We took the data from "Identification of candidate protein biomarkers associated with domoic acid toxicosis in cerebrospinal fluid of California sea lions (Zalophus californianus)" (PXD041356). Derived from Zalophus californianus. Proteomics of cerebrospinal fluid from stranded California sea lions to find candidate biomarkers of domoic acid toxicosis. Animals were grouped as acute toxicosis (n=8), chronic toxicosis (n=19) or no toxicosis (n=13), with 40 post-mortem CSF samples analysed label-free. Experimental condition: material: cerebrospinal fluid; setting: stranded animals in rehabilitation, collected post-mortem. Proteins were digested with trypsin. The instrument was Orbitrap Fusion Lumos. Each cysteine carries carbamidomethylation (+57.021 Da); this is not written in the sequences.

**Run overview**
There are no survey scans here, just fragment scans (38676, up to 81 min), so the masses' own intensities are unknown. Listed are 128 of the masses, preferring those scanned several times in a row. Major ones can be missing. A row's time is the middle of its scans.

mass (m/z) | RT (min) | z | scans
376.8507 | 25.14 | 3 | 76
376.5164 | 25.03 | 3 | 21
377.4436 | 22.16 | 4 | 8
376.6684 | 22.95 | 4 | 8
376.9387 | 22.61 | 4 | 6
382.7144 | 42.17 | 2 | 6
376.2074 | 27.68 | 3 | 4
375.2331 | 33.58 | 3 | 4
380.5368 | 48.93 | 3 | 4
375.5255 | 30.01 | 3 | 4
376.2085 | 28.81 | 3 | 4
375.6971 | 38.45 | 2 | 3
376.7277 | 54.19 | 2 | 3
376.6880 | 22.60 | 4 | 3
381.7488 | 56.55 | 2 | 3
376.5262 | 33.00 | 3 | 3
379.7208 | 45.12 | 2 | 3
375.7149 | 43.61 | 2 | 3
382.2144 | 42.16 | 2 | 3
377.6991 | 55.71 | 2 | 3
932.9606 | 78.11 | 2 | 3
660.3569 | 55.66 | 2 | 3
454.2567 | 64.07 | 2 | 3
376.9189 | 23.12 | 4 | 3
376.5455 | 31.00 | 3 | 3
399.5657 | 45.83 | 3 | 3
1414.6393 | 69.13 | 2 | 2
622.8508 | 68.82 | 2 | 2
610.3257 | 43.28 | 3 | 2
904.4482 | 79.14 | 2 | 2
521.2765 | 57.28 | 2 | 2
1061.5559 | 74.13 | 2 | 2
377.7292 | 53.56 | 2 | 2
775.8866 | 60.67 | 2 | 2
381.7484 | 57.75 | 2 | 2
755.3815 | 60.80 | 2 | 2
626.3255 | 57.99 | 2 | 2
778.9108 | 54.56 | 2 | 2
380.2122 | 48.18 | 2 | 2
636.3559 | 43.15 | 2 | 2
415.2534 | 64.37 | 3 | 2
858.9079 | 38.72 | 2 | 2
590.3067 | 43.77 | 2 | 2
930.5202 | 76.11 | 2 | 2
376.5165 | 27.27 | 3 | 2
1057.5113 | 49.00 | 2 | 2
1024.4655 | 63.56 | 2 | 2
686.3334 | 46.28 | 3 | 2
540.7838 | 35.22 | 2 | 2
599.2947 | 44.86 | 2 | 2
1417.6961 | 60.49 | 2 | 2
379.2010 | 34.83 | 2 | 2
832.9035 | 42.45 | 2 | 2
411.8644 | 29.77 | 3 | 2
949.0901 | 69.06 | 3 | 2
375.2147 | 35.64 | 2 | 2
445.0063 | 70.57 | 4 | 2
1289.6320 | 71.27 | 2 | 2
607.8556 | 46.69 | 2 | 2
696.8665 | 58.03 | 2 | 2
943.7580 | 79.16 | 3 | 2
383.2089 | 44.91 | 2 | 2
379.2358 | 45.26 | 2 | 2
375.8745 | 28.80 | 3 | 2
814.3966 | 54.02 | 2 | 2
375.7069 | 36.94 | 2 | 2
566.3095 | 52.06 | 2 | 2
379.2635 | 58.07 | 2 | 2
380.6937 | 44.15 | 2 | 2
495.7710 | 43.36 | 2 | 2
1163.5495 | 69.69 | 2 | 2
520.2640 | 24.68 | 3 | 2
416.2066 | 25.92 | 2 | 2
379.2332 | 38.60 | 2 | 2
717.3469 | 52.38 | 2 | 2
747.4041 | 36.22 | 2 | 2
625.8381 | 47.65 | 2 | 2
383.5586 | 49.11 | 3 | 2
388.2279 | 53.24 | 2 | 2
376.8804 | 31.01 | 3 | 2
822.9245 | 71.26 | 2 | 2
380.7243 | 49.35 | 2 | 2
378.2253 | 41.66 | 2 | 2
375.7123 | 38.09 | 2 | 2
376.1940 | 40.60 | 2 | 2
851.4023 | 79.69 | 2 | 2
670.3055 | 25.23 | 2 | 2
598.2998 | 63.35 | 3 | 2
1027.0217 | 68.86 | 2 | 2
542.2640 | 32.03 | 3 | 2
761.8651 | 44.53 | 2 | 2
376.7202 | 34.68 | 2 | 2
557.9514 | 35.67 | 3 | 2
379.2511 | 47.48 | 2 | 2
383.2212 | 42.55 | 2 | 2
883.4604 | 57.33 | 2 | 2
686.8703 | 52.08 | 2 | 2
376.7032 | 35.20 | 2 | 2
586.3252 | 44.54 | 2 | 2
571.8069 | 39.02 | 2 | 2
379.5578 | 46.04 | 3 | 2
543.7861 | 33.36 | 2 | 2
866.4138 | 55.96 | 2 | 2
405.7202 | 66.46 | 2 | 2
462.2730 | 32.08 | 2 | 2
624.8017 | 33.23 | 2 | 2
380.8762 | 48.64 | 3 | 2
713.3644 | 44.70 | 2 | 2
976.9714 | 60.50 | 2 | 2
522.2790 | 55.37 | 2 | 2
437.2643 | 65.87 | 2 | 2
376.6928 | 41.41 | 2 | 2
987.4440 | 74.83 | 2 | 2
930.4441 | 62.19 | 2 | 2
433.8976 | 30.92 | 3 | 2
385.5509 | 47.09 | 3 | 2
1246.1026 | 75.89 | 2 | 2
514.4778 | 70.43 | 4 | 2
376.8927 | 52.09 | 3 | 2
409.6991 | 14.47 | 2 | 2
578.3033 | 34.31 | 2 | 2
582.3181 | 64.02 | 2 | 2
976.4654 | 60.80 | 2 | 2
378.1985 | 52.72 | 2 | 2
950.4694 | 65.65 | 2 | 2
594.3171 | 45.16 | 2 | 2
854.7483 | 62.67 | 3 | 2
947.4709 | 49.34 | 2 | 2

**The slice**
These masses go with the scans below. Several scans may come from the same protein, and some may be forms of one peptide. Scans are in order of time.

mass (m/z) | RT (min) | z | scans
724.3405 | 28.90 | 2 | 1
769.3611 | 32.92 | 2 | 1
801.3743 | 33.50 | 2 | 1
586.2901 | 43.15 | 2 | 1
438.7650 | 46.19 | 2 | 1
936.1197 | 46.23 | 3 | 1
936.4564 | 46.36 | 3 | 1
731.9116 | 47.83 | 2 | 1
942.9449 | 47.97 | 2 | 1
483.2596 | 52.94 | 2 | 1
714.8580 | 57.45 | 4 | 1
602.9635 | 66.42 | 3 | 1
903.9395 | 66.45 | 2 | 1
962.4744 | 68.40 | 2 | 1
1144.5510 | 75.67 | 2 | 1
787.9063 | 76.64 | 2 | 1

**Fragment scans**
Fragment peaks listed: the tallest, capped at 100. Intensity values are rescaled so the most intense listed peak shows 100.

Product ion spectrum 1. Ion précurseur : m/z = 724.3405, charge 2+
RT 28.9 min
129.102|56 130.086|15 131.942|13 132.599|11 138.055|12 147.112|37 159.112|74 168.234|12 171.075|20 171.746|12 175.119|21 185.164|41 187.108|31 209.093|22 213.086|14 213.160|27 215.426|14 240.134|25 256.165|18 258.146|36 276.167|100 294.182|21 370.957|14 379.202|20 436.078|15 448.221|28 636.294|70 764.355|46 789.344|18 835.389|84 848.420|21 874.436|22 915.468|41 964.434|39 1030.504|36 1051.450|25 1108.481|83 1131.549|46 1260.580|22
Assigned peaks: 175.119: y1 +R, 276.167: y2 +T, 636.294: y6, 764.355: y7 +Q, 835.389: y8 +A, 964.434: y9 +E, 1051.450: y10 +S, 1108.481: y11 +G, 209.093: b2-H2O, 379.202: b4-H2O, 240.134: internal LGS-H2O, 258.146: internal LGS
Best candidate: EPLGSEAQSSADTR
ID confidence: 99%
Source protein: Phosphatidylinositol 4-phosphate 5-kinase type-1 alpha isoform X1 (PIP5K1A, A0A6J2C4M0)

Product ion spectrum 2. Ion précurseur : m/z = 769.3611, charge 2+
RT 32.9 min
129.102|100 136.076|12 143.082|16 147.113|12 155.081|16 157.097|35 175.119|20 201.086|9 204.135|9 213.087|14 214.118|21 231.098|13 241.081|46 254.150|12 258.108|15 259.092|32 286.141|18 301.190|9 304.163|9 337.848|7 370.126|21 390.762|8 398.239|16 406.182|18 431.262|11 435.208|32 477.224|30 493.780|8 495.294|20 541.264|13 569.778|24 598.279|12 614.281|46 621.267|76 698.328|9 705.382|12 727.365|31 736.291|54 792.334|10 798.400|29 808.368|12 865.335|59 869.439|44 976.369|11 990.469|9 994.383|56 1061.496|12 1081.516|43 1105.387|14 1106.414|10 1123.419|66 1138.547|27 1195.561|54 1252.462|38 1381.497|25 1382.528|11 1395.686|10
Assigned peaks: 175.119: y1 +R, 406.182: y3 +AC, 477.224: y4 +A, 614.281: y5 +H, 727.365: y6 +L, 798.400: y7 +A, 869.439: y8 +A, 1081.516: y10 +PD, 541.264: y10++, 1138.547: y11 +G, 569.778: y11++, 1195.561: y12 +G, 598.279: y12++, 698.328: y14++ +AE, 143.082: b2 +AA, 214.118: b3 +A, 1061.496: b12, 258.108: internal AEG
Best candidate: AAAEGGPDAALHAACR
ID confidence: 90%
Source protein: Superoxide dismutase [Cu-Zn] (SOD3, A0A6J2DGE9)
Probably mixed in: GVEEEEEDGEMRE/2 at m/z 769.30, with 157.097: b2, 286.141: b3, 304.163: y2, 621.267: y5, 736.291: y6, 865.335: y7, 1123.419: y9, 1252.462: y10, 1381.497: y11

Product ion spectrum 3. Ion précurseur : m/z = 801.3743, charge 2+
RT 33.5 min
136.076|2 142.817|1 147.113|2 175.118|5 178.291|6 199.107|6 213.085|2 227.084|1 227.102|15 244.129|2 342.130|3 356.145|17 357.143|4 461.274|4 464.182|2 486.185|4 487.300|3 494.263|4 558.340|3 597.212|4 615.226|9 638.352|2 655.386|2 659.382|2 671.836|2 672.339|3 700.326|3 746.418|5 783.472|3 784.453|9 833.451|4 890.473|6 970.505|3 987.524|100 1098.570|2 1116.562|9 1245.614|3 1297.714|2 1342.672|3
Assigned peaks: 175.118: y1 +R, 487.300: y4 +AQI, 558.340: y5 +A, 659.382: y6 +T, 746.418: y7 +S, 833.451: y8 +S, 890.473: y9 +G, 987.524: y10 +P, 494.263: y10++, 1116.562: y11 +E, 1245.614: y12 +E, 1342.672: y13 +P, 671.836: y13++, 357.143: b4, 486.185: b5 +E, 615.226: b6 +E, 970.505: y10-NH3, 1098.570: y11-H2O, 597.212: b6-H2O, 199.107: internal PE-CO, 227.102: internal PE, 244.129: internal TAA, 342.130: internal DPE, 356.145: internal PEE, 672.339: y13++ isotope
Best candidate: GSDPEEPGSSTAAQIR
ID confidence: 99%
Source protein: Superoxide dismutase [Cu-Zn] (SOD3, A0A6J2DGE9)

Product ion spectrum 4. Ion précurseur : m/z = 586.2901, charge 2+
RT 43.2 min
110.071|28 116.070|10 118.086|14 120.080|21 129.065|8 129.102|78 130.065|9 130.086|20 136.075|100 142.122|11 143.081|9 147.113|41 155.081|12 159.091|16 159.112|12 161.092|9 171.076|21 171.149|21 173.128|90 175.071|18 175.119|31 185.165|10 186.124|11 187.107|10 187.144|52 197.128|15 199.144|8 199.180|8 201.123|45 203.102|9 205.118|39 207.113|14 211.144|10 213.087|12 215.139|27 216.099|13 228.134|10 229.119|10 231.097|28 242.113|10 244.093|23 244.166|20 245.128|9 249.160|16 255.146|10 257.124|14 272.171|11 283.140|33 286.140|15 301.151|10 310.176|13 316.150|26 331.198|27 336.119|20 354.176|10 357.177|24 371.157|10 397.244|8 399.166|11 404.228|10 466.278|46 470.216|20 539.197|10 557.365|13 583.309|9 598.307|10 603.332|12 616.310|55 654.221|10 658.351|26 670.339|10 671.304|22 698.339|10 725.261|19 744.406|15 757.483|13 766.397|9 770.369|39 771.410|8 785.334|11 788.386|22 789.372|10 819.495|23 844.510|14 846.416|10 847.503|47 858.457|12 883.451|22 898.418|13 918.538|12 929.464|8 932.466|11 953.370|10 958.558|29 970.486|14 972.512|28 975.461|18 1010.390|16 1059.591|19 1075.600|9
Assigned peaks: none
Best candidate: no confident match
A peptide near this m/z would explain some peaks: TVDLKPDWAK/2 at m/z 586.82, with 147.113: y1, 201.123: b2, 316.150: b3, 404.228: y3, 616.310: y5, 744.406: y6, 972.512: y8

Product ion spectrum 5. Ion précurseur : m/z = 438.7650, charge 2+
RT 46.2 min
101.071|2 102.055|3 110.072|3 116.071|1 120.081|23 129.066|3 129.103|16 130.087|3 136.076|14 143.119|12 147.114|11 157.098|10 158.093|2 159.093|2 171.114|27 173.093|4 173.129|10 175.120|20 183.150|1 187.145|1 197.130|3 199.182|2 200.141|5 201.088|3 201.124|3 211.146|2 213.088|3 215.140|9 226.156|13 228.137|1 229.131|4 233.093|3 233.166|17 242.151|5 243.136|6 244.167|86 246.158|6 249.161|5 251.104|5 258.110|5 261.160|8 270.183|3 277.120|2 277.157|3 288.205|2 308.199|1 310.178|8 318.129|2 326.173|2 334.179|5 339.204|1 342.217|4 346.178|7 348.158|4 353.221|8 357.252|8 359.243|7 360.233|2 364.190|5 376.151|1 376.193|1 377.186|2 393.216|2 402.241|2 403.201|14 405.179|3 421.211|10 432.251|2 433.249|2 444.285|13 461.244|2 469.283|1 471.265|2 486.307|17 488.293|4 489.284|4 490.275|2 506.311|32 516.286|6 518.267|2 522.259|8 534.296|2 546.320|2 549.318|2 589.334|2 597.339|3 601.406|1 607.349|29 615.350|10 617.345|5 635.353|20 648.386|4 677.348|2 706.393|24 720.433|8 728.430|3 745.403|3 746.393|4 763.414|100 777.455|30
Assigned peaks: 147.114: y1 +K, 244.167: y2 +P, 357.252: y3 +L, 444.285: y4 +S, 607.349: y5 +Y, 720.433: y6 +I, 777.455: y7 +G, 157.098: b2 +VG, 270.183: b3 +I, 433.249: b4 +Y, 130.087: y1-NH3, 226.156: y2-H2O, 589.334: y5-H2O, 615.350: b6-H2O, 129.103: a2, 334.179: internal GIY, 346.178: internal IYS-H2O, 364.190: internal IYS, 421.211: internal GIYS, 461.244: internal YSLP, 136.076: immonium Y
Best candidate: VGIYSLPK
ID confidence: 99%
Source protein: Ganglioside GM2 activator (GM2A, A0A6J2E709)
Probably mixed in: IGAEFLAR/2 at m/z 438.75, with 171.114: b2, 175.120: y1, 242.151: b3, 246.158: y2, 359.243: y3, 506.311: y4, 518.267: b5, 635.353: y5, 706.393: y6, 763.414: y7

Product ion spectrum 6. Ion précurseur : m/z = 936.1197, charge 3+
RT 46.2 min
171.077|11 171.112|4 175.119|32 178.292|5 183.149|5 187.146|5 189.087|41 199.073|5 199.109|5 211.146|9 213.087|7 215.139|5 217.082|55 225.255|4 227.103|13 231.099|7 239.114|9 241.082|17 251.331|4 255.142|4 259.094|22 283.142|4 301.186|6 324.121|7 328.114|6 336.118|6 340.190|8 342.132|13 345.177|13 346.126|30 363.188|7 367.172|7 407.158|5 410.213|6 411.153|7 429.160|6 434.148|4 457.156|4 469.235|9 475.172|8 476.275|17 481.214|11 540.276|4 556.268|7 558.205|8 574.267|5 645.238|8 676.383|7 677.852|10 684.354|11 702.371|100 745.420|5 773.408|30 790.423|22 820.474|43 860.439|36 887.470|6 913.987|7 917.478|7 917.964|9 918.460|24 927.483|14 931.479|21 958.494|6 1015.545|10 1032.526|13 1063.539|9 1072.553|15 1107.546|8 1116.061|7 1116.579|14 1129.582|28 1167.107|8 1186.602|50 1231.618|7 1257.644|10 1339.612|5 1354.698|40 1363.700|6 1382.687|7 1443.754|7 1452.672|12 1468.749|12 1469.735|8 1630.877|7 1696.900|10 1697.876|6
Assigned peaks: 363.188: y3 +ESK, 476.275: y4 +L, 702.371: y6 +PE, 773.408: y7 +A, 860.439: y8 +S, 931.479: y9 +A, 1032.526: y10 +T, 1129.582: y11 +P, 1186.602: y12 +G, 1257.644: y13 +A, 1354.698: y14 +P, 677.852: y14++, 1468.749: y15 +N, 917.964: y18++ +THQ, 1072.553: y21++ +PLV, 1116.061: y22++ +S, 217.082: b2 +SE, 346.126: b3 +E, 475.172: b4 +E, 1452.672: b13, 345.177: y3-H2O, 684.354: y6-H2O, 958.494: y19-H2O++, 1063.539: y21-H2O++, 1107.546: y22-NH3++, 199.073: b2-H2O, 328.114: b3-H2O, 457.156: b4-H2O, 558.205: b5-H2O, 645.238: b6-H2O, 189.087: a2, 183.149: internal PL-CO, 199.109: internal PT, 211.146: internal PL, 213.087: internal ET-H2O, 227.103: internal PE, 231.099: internal ET, 239.114: internal TH, 241.082: internal EE-H2O, 259.094: internal EE, 283.142: internal NPA, 340.190: internal PEL, 367.172: internal THQ, 469.235: internal PELE, 556.268: internal PELES, 676.383: internal PLVTHQ
Best candidate: SEEETSPLVTHQNPAGPTASAPELESK
ID confidence: 99%
Source protein: Amino acid transporter (SLC1A4, A0A6J2FHN5)

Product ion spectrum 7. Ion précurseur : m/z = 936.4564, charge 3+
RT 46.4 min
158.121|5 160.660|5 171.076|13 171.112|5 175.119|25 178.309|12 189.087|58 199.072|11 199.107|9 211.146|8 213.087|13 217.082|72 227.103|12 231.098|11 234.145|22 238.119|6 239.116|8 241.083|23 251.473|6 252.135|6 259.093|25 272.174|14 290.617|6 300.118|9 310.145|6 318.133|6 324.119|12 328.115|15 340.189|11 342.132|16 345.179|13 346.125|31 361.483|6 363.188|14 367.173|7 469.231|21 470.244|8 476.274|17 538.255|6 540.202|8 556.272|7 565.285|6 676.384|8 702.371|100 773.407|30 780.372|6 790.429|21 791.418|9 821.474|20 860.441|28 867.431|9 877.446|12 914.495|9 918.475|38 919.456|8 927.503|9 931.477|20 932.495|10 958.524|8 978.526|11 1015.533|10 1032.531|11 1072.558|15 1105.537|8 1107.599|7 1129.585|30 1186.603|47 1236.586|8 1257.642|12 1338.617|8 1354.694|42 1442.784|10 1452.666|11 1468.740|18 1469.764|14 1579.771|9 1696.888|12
Assigned peaks: 234.145: y2 +SK, 363.188: y3 +E, 476.274: y4 +L, 702.371: y6 +PE, 773.407: y7 +A, 860.441: y8 +S, 931.477: y9 +A, 1032.531: y10 +T, 1129.585: y11 +P, 565.285: y11++, 1186.603: y12 +G, 1257.642: y13 +A, 1354.694: y14 +P, 1468.740: y15 +N, 867.431: y17++ +HQ, 1072.558: y21++, 217.082: b2 +SE, 346.125: b3 +E, 1338.617: b12, 1452.666: b13 +N, 345.179: y3-H2O, 1579.771: y16-NH3, 199.072: b2-H2O, 328.115: b3-H2O, 189.087: a2, 318.133: a3, 171.112: internal PT-CO, 199.107: internal PT, 211.146: internal PL, 213.087: internal ET-H2O, 227.103: internal PE, 231.098: internal ET, 239.116: internal TH, 241.083: internal EE-H2O, 259.093: internal EE, 340.189: internal PEL, 367.173: internal THQ, 469.231: internal PELE, 676.384: internal PLVTHQ
Best candidate: SEEETSPLVTHQNPAGPTASAPELESK at M+1
ID confidence: 99%
Source protein: Amino acid transporter (SLC1A4, A0A6J2FHN5)

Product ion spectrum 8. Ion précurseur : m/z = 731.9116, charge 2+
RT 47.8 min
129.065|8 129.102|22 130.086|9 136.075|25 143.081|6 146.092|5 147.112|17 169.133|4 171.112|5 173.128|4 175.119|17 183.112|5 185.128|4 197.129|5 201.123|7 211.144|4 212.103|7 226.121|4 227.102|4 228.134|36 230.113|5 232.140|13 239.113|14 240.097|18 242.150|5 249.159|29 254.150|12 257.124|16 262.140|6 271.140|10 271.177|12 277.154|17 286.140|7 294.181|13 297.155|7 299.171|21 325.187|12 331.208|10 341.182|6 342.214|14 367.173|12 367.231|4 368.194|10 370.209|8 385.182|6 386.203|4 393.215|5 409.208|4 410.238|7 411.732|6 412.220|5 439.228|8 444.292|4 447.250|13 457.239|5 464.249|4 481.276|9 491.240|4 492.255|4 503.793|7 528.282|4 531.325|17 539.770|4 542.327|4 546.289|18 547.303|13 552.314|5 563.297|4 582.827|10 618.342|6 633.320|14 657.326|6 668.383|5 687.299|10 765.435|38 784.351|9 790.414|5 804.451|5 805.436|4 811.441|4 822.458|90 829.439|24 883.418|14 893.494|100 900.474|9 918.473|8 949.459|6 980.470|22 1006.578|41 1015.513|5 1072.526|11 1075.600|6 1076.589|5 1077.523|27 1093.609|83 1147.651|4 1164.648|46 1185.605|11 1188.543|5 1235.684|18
Assigned peaks: 175.119: y1 +R, 232.140: y2 +G, 331.208: y3 +V, 444.292: y4 +I, 531.325: y5 +S, 668.383: y6 +H, 765.435: y7 +P, 822.458: y8 +G, 411.732: y8++, 893.494: y9 +A, 447.250: y9++, 1006.578: y10 +L, 503.793: y10++, 1093.609: y11 +S, 547.303: y11++, 1164.648: y12 +A, 582.827: y12++, 1235.684: y13 +A, 618.342: y13++, 228.134: b3 +GGL, 299.171: b4 +A, 370.209: b5 +A, 457.239: b6 +S, 804.451: y8-H2O, 805.436: y8-NH3, 1075.600: y11-H2O, 1076.589: y11-NH3, 439.228: b6-H2O, 552.314: b7-H2O, 271.177: a4, 342.214: a5, 129.065: internal AG, 143.081: internal AA, 171.112: internal GL, 173.128: internal SL-CO, 183.112: internal SL-H2O, 185.128: internal LA, 201.123: internal SL, 212.103: internal AAS-H2O, 230.113: internal AAS, 242.150: internal GLA
Best candidate: GGLAASLAGPHSIVGR
ID confidence: 99%
Source protein: Superoxide dismutase [Cu-Zn] (SOD3, A0A6J2DGE9)
Probably mixed in: QQQPPPETFDFK/2 at m/z 731.36, with 147.112: y1, 257.124: b2, 294.181: y2, 385.182: b3, 409.208: y3, 657.326: y5, 883.418: y7, 980.470: y8, 1077.523: y9

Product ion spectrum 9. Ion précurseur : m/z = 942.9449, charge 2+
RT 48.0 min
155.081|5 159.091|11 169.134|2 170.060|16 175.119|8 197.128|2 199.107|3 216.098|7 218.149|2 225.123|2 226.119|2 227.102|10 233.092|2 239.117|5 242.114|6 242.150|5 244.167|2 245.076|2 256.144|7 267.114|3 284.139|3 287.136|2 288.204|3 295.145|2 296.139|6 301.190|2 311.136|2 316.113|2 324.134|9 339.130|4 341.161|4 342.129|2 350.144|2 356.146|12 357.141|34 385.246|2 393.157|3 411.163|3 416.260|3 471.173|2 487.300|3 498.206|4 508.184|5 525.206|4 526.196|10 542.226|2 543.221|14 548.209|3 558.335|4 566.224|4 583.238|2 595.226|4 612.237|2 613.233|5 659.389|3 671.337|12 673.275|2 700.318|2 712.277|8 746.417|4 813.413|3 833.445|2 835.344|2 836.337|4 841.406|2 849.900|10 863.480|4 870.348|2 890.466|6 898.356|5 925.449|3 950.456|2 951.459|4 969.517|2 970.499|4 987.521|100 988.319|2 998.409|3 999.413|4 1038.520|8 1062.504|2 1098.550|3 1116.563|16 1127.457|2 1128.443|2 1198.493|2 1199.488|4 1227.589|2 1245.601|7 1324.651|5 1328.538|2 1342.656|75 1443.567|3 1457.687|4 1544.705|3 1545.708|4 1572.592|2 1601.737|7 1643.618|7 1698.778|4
Relative to scan 3, the neutral mass is about 283.14 Da heavier. Shared peaks include scan 3's y6, y7, y8, y9, y10, y11, y12 and y13. Moved by the same mass: that scan's b6 to 898.356 (b8 here).
Assigned peaks: 175.119: y1 +R, 288.204: y2 +I, 416.260: y3 +Q, 487.300: y4 +A, 558.335: y5 +A, 659.389: y6 +T, 746.417: y7 +S, 833.445: y8 +S, 890.466: y9 +G, 987.521: y10 +P, 1116.563: y11 +E, 1245.601: y12 +E, 1342.656: y13 +P, 1457.687: y14 +D, 1544.705: y15 +S, 1601.737: y16 +G, 1698.778: y17 +P, 849.900: y17++, 284.139: b2 +WP, 341.161: b3 +G, 543.221: b5 +SD, 898.356: b8 +PEE, 969.517: y10-H2O, 970.499: y10-NH3, 1098.550: y11-H2O, 1227.589: y12-H2O, 1324.651: y13-H2O, 525.206: b5-H2O, 256.144: a2, 155.081: internal PG, 199.107: internal PE-CO, 227.102: internal PE, 242.114: internal PGS, 242.150: internal QI, 342.129: internal DPE, 356.146: internal PEE, 357.141: internal PGSD, 471.173: internal DPEE, 583.238: internal PGSDPE, 159.091: immonium W, 1545.708: y15 isotope
Best candidate: WPGSDPEEPGSSTAAQIR
ID confidence: 99%
Source protein: Superoxide dismutase [Cu-Zn] (SOD3, A0A6J2DGE9)

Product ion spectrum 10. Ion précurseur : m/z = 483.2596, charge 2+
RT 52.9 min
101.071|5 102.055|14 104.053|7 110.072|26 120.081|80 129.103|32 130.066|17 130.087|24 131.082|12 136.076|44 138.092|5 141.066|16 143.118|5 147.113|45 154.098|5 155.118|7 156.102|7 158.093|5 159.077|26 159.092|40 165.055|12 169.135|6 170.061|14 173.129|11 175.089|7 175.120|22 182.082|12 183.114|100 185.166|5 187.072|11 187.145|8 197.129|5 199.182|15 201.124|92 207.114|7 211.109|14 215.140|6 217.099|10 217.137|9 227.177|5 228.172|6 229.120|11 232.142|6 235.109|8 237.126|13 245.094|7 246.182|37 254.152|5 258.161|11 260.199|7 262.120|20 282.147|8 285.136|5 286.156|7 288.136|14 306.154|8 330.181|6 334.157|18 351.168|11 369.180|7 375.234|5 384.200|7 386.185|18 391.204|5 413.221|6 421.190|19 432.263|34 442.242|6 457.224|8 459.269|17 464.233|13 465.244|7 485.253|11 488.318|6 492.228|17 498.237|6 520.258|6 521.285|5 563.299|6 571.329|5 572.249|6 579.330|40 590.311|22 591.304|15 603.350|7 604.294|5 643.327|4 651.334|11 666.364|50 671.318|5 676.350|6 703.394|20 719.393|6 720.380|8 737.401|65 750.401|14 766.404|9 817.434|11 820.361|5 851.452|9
Assigned peaks: 147.113: y1 +K, 246.182: y2 +V, 432.263: y3 +W, 579.330: y4 +F, 666.364: y5 +S, 737.401: y6 +A, 229.120: b2 +EV, 129.103: y1-H2O, 130.087: y1-NH3, 228.172: y2-H2O, 719.393: y6-H2O, 720.380: y6-NH3, 211.109: b2-H2O, 282.147: b3-H2O, 369.180: b4-H2O, 102.055: a1, 201.124: a2, 421.190: internal SFW, 492.228: internal ASFW, 520.258: internal SFWV, 120.081: immonium F, 159.092: immonium W
Best candidate: EVASFWVK
ID confidence: 99%
Source protein: Ganglioside GM2 activator (GM2A, A0A6J2E709)

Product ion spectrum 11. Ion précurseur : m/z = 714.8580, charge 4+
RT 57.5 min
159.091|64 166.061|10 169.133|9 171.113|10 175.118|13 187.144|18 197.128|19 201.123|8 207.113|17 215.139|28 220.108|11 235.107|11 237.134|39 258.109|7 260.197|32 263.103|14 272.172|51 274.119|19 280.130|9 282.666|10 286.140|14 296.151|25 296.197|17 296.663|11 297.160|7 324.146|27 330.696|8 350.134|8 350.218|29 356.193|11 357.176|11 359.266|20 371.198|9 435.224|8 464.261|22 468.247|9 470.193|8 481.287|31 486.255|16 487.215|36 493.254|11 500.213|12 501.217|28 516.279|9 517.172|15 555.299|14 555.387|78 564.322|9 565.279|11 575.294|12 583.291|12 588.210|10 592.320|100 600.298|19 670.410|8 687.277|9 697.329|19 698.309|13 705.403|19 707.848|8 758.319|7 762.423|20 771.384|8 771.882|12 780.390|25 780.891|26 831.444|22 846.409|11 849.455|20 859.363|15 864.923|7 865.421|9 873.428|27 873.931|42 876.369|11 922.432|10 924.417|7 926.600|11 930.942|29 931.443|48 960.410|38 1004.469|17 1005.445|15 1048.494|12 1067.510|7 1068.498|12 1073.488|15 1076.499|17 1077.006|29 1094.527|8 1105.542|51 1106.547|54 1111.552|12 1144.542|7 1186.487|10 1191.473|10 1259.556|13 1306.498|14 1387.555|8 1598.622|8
Assigned peaks: 260.197: y2 +LK, 359.266: y3 +V, 555.387: y5 +PV, 670.410: y6 +D, 926.600: y8 +KK, 780.390: y13++, 873.428: y14++ +W, 930.942: y15++ +D, 1004.469: y16++ +F, 1076.499: y18++ +GS, 237.134: b2 +VH, 350.218: b3 +L, 464.261: b4 +N, 592.320: b5 +Q, 296.663: b5++, 705.403: b6 +L, 762.423: b7 +G, 849.455: b8 +S, 1111.552: b10 +FD, 771.384: y13-H2O++, 771.882: y13-NH3++, 864.923: y14-NH3++, 922.432: y15-NH3++, 575.294: b5-NH3, 831.444: b8-H2O, 1094.527: b10-NH3, 564.322: a5, 296.197: internal PVV, 350.134: internal SFD, 356.193: internal LNQ, 493.254: internal HLNQ, 159.091: immonium W, 780.891: y13++ isotope, 865.421: y14-NH3++ isotope, 873.931: y14++ isotope, 931.443: y15++ isotope, 1077.006: y18++ isotope
Best candidate: VHLNQLGSFDWENCDDKKDPVVLK
ID confidence: 99%
Source protein: Ganglioside GM2 activator (GM2A, A0A6J2E709)

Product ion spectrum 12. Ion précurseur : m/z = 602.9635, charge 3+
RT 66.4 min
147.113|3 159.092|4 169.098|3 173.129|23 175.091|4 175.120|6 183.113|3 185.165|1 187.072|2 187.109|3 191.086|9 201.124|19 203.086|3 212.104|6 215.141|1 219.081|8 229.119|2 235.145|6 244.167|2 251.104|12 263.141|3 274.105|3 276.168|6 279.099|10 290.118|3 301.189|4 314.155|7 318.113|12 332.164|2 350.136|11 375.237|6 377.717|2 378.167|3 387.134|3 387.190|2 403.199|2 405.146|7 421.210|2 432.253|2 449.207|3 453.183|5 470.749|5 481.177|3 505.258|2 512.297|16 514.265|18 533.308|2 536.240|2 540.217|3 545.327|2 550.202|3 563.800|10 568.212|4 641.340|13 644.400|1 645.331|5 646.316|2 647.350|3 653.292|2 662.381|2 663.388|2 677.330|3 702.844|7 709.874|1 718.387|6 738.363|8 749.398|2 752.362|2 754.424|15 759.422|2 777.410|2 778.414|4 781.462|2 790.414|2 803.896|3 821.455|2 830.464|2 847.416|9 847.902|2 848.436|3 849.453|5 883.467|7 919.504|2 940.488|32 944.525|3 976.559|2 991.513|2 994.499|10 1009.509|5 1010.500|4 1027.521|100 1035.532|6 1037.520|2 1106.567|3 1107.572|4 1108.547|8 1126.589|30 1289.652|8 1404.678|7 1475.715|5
Assigned peaks: 175.120: y1 +R, 276.168: y2 +T, 375.237: y3 +V, 512.297: y4 +H, 641.340: y5 +E, 754.424: y6 +L, 377.717: y6++, 883.467: y7 +E, 940.488: y8 +G, 470.749: y8++, 1027.521: y9 +S, 514.265: y9++, 1126.589: y10 +V, 563.800: y10++, 1289.652: y11 +Y, 645.331: y11++, 1404.678: y12 +D, 702.844: y12++, 1475.715: y13 +A, 738.363: y13++, 201.124: b2 +IS, 332.164: b3 +M, 403.199: b4 +A, 1009.509: y9-H2O, 1010.500: y9-NH3, 505.258: y9-H2O++, 183.113: b2-H2O, 314.155: b3-H2O, 173.129: a2, 169.098: internal VS-H2O, 175.091: internal MA-CO, 187.072: internal AD, 187.109: internal VS, 191.086: internal SM-CO, 203.086: internal MA, 219.081: internal SM, 235.145: internal YV-CO, 251.104: internal DY-CO, 263.141: internal YV, 274.105: internal SGE, 279.099: internal DY, 290.118: internal SMA, 318.113: internal MAD, 350.136: internal ADY, 378.167: internal DYV, 387.190: internal SGEL, 405.146: internal SMAD, 449.207: internal ADYV, 481.177: internal MADY
Best candidate: ISMADYVSGELEHVTR
ID confidence: 99%
Source protein: ATP-dependent 6-phosphofructokinase (PFKL, A0A6J2CFM6)

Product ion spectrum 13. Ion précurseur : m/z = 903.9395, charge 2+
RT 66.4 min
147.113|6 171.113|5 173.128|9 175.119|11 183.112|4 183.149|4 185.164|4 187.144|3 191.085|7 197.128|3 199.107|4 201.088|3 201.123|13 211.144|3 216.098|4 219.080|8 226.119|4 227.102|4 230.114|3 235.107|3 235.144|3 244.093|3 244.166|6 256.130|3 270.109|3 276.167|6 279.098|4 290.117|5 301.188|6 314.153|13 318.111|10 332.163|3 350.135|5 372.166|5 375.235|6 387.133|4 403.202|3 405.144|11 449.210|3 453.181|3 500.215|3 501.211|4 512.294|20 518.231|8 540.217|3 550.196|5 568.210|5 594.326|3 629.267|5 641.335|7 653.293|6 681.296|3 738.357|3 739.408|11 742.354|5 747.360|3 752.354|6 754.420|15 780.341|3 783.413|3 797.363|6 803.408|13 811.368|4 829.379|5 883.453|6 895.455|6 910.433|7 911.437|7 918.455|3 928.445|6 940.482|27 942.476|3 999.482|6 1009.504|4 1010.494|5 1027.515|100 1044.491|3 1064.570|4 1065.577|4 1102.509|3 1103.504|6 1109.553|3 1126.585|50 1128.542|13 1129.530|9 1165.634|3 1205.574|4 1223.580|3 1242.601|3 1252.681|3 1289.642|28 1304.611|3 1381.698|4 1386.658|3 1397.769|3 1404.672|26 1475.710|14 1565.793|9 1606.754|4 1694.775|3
Same neutral mass as scan 12, in a different charge state and at about the same time. Recurring here: that scan's y7, y8, y9, y10, y11, y12, y13 and y13++.
Assigned peaks: 175.119: y1 +R, 276.167: y2 +T, 375.235: y3 +V, 512.294: y4 +H, 641.335: y5 +E, 754.420: y6 +L, 883.453: y7 +E, 940.482: y8 +G, 1027.515: y9 +S, 1126.585: y10 +V, 1289.642: y11 +Y, 1404.672: y12 +D, 1475.710: y13 +A, 738.357: y13++, 1606.754: y14 +M, 201.123: b2 +IS, 332.163: b3 +M, 403.202: b4 +A, 518.231: b5 +D, 681.296: b6 +Y, 1009.504: y9-H2O, 1010.494: y9-NH3, 1109.553: y10-NH3, 1386.658: y12-H2O, 183.112: b2-H2O, 314.153: b3-H2O, 500.215: b5-H2O, 173.128: a2, 653.293: a6, 191.085: internal SM-CO, 219.080: internal SM, 279.098: internal DY, 290.117: internal SMA, 318.111: internal MAD, 350.135: internal ADY, 405.144: internal SMAD
Best candidate: ISMADYVSGELEHVTR
ID confidence: 99%
Source protein: ATP-dependent 6-phosphofructokinase (PFKL, A0A6J2CFM6)

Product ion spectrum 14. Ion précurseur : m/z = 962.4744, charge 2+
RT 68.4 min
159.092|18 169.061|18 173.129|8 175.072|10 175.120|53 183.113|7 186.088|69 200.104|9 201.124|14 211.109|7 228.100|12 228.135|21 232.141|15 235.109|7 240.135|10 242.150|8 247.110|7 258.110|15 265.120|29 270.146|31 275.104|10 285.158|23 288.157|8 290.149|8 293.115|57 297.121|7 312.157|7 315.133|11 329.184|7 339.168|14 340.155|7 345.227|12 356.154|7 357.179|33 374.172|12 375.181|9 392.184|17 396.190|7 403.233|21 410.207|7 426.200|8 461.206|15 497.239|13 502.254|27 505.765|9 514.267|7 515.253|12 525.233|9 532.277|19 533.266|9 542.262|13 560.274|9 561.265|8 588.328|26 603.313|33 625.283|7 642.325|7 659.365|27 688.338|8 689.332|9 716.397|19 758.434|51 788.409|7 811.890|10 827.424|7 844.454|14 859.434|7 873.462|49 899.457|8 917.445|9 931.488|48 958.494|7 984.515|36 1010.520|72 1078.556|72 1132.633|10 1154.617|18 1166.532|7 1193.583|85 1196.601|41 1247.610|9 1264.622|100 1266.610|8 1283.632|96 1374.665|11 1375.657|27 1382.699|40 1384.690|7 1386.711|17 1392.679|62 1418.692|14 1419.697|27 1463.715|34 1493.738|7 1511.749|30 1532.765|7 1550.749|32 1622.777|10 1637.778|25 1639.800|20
Assigned peaks: 175.120: y1 +R, 232.141: y2 +G, 345.227: y3 +L, 588.328: y5 +GW, 659.365: y6 +A, 758.434: y7 +V, 873.462: y8 +D, 1010.520: y9 +H, 505.765: y9++, 1196.601: y10 +W, 1283.632: y11 +S, 642.325: y11++, 1382.699: y12 +V, 1511.749: y13 +E, 1639.800: y14 +Q, 186.088: b2 +GQ, 285.158: b3 +V, 542.262: b5 +QE, 1166.532: b10, 1266.610: y11-NH3, 1493.738: y13-H2O, 1622.777: y14-NH3, 811.890: y14-NH3++, 169.061: b2-NH3, 396.190: b4-NH3, 525.233: b5-NH3, 1375.657: b13-H2O, 514.267: a5, 228.135: internal VAG, 339.168: internal VQE-H2O, 357.179: internal VQE, 159.092: immonium W
Best candidate: GQVQEVSWHDVAGWLGR
ID confidence: 90%
Source protein: ATP-dependent 6-phosphofructokinase (PFKL, A0A6J2CFM6)

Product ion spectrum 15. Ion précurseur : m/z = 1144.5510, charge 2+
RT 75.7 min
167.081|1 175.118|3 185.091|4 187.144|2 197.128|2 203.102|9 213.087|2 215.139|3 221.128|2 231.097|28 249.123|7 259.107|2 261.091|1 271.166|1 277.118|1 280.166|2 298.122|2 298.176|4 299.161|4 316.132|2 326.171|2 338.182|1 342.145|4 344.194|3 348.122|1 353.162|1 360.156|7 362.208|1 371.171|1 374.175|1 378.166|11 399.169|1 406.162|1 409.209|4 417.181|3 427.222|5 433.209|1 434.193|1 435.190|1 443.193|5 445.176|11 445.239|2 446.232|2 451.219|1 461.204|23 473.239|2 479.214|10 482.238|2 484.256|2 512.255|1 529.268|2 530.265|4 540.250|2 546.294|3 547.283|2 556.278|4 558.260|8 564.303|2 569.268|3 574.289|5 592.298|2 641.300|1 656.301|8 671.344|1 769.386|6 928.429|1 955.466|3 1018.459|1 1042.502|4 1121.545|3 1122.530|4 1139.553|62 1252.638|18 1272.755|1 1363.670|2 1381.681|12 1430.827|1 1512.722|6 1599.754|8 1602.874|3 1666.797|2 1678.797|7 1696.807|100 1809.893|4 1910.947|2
Assigned peaks: 175.118: y1 +R, 338.182: y2 +Y, 482.238: y4 +GS, 569.268: y5 +S, 656.301: y6 +S, 769.386: y7 +L, 955.466: y8 +W, 1042.502: y9 +S, 1139.553: y10 +P, 1252.638: y11 +L, 1381.681: y12 +E, 1512.722: y13 +M, 1599.754: y14 +S, 1696.807: y15 +P, 1809.893: y16 +L, 1910.947: y17 +T, 231.097: b2 +TE, 378.166: b3 +F, 479.214: b4 +T, 592.298: b5 +L, 1121.545: y10-H2O, 1122.530: y10-NH3, 1363.670: y12-H2O, 1678.797: y15-H2O, 213.087: b2-H2O, 360.156: b3-H2O, 461.204: b4-H2O, 574.289: b5-H2O, 671.344: b6-H2O, 1018.459: b9-H2O, 203.102: a2, 451.219: a4, 564.303: a5, 167.081: internal PS-H2O, 185.091: internal PS, 187.144: internal TL-CO, 197.128: internal TL-H2O, 215.139: internal TL, 221.128: internal FT-CO, 249.123: internal FT, 259.107: internal EF-H2O, 261.091: internal ME, 277.118: internal EF, 280.166: internal LPS-H2O, 298.122: internal PSM-H2O, 298.176: internal LPS, 316.132: internal PSM, 348.122: internal SME, 353.162: internal PSW-H2O, 362.208: internal FTL, 371.171: internal PSW, 374.175: internal MEL, 427.222: internal ELPS, 445.176: internal PSME, 484.256: internal LPSW, 558.260: internal PSMEL
Best candidate: TEFTLPSMELPSWLSSGSYR
ID confidence: 99%
Source protein: Ganglioside GM2 activator (GM2A, A0A6J2E709)

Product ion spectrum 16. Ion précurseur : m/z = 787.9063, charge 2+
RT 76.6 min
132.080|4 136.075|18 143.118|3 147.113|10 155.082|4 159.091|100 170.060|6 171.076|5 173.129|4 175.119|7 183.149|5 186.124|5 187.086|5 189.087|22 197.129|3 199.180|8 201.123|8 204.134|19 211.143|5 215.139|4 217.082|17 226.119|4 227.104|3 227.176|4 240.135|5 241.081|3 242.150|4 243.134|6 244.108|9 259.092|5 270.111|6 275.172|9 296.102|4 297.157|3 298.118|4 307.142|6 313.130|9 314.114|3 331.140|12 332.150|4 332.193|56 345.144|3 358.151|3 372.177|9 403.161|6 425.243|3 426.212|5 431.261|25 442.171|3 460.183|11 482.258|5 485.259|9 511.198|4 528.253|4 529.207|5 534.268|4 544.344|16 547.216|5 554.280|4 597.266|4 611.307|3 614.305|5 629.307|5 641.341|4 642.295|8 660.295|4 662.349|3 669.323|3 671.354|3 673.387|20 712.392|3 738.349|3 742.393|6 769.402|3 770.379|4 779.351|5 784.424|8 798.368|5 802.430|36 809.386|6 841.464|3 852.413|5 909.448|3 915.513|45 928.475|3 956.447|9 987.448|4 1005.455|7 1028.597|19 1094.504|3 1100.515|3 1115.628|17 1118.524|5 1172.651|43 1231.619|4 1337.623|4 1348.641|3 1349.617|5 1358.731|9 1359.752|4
Assigned peaks: 147.113: y1 +K, 204.134: y2 +G, 275.172: y3 +A, 332.193: y4 +G, 431.261: y5 +V, 544.344: y6 +L, 673.387: y7 +E, 802.430: y8 +E, 915.513: y9 +L, 1028.597: y10 +L, 1115.628: y11 +S, 1172.651: y12 +G, 1358.731: y13 +W, 217.082: b2 +SE, 403.161: b3 +W, 460.183: b4 +G, 547.216: b5 +S, 660.295: b6 +L, 186.124: y2-H2O, 784.424: y8-H2O, 671.354: y13-NH3++, 442.171: b4-H2O, 529.207: b5-H2O, 189.087: a2, 173.129: internal SL-CO, 199.180: internal LL-CO, 201.123: internal SL, 215.139: internal LE-CO, 227.176: internal LL, 241.081: internal EE-H2O, 243.134: internal LE, 244.108: internal WG, 259.092: internal EE, 313.130: internal WGS-H2O, 331.140: internal WGS, 372.177: internal LEE, 485.259: internal LLEE, 159.091: immonium W
Best candidate: SEWGSLLEELVGAGK
ID confidence: 99%
Source protein: ATP-dependent 6-phosphofructokinase (PFKL, A0A6J2CFM6)

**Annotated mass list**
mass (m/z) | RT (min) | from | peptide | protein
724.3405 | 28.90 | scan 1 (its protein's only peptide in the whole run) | EPLGSEAQSSADTR | PIP5K1A (rests on one peptide)
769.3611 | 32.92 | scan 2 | AAAEGGPDAALHAACR | SOD3
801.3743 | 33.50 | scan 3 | GSDPEEPGSSTAAQIR | SOD3
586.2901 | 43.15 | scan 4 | unknown | -
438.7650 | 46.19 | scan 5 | VGIYSLPK | GM2A
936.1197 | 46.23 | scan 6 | SEEETSPLVTHQNPAGPTASAPELESK | SLC1A4
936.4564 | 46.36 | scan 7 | SEEETSPLVTHQNPAGPTASAPELESK at M+1 | SLC1A4
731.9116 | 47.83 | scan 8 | GGLAASLAGPHSIVGR | SOD3
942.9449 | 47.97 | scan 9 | WPGSDPEEPGSSTAAQIR | SOD3
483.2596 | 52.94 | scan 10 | EVASFWVK | GM2A
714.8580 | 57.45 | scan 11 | VHLNQLGSFDWENCDDKKDPVVLK | GM2A
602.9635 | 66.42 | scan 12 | ISMADYVSGELEHVTR | PFKL
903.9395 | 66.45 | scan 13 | ISMADYVSGELEHVTR | PFKL
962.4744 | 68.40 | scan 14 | GQVQEVSWHDVAGWLGR | PFKL
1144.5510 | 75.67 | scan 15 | TEFTLPSMELPSWLSSGSYR | GM2A
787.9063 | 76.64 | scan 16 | SEWGSLLEELVGAGK | PFKL

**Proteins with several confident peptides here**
- Scans 2, 3, 8 and 9: 4 peptides of Superoxide dismutase [Cu-Zn] (SOD3, A0A6J2DGE9). These scans cover residues 77-94, 112-127 and 224-239 of its 303 residues.
- Scans 5, 10, 11 and 15: 4 peptides of Ganglioside GM2 activator (GM2A, A0A6J2E709). These scans cover residues 26-49, 89-96 and 142-169 of its 193 residues.
- Scans 12, 13, 14 and 16: 3 peptides of ATP-dependent 6-phosphofructokinase (PFKL, A0A6J2CFM6). These scans cover residues 130-144, 445-461 and 756-771 of its 780 residues.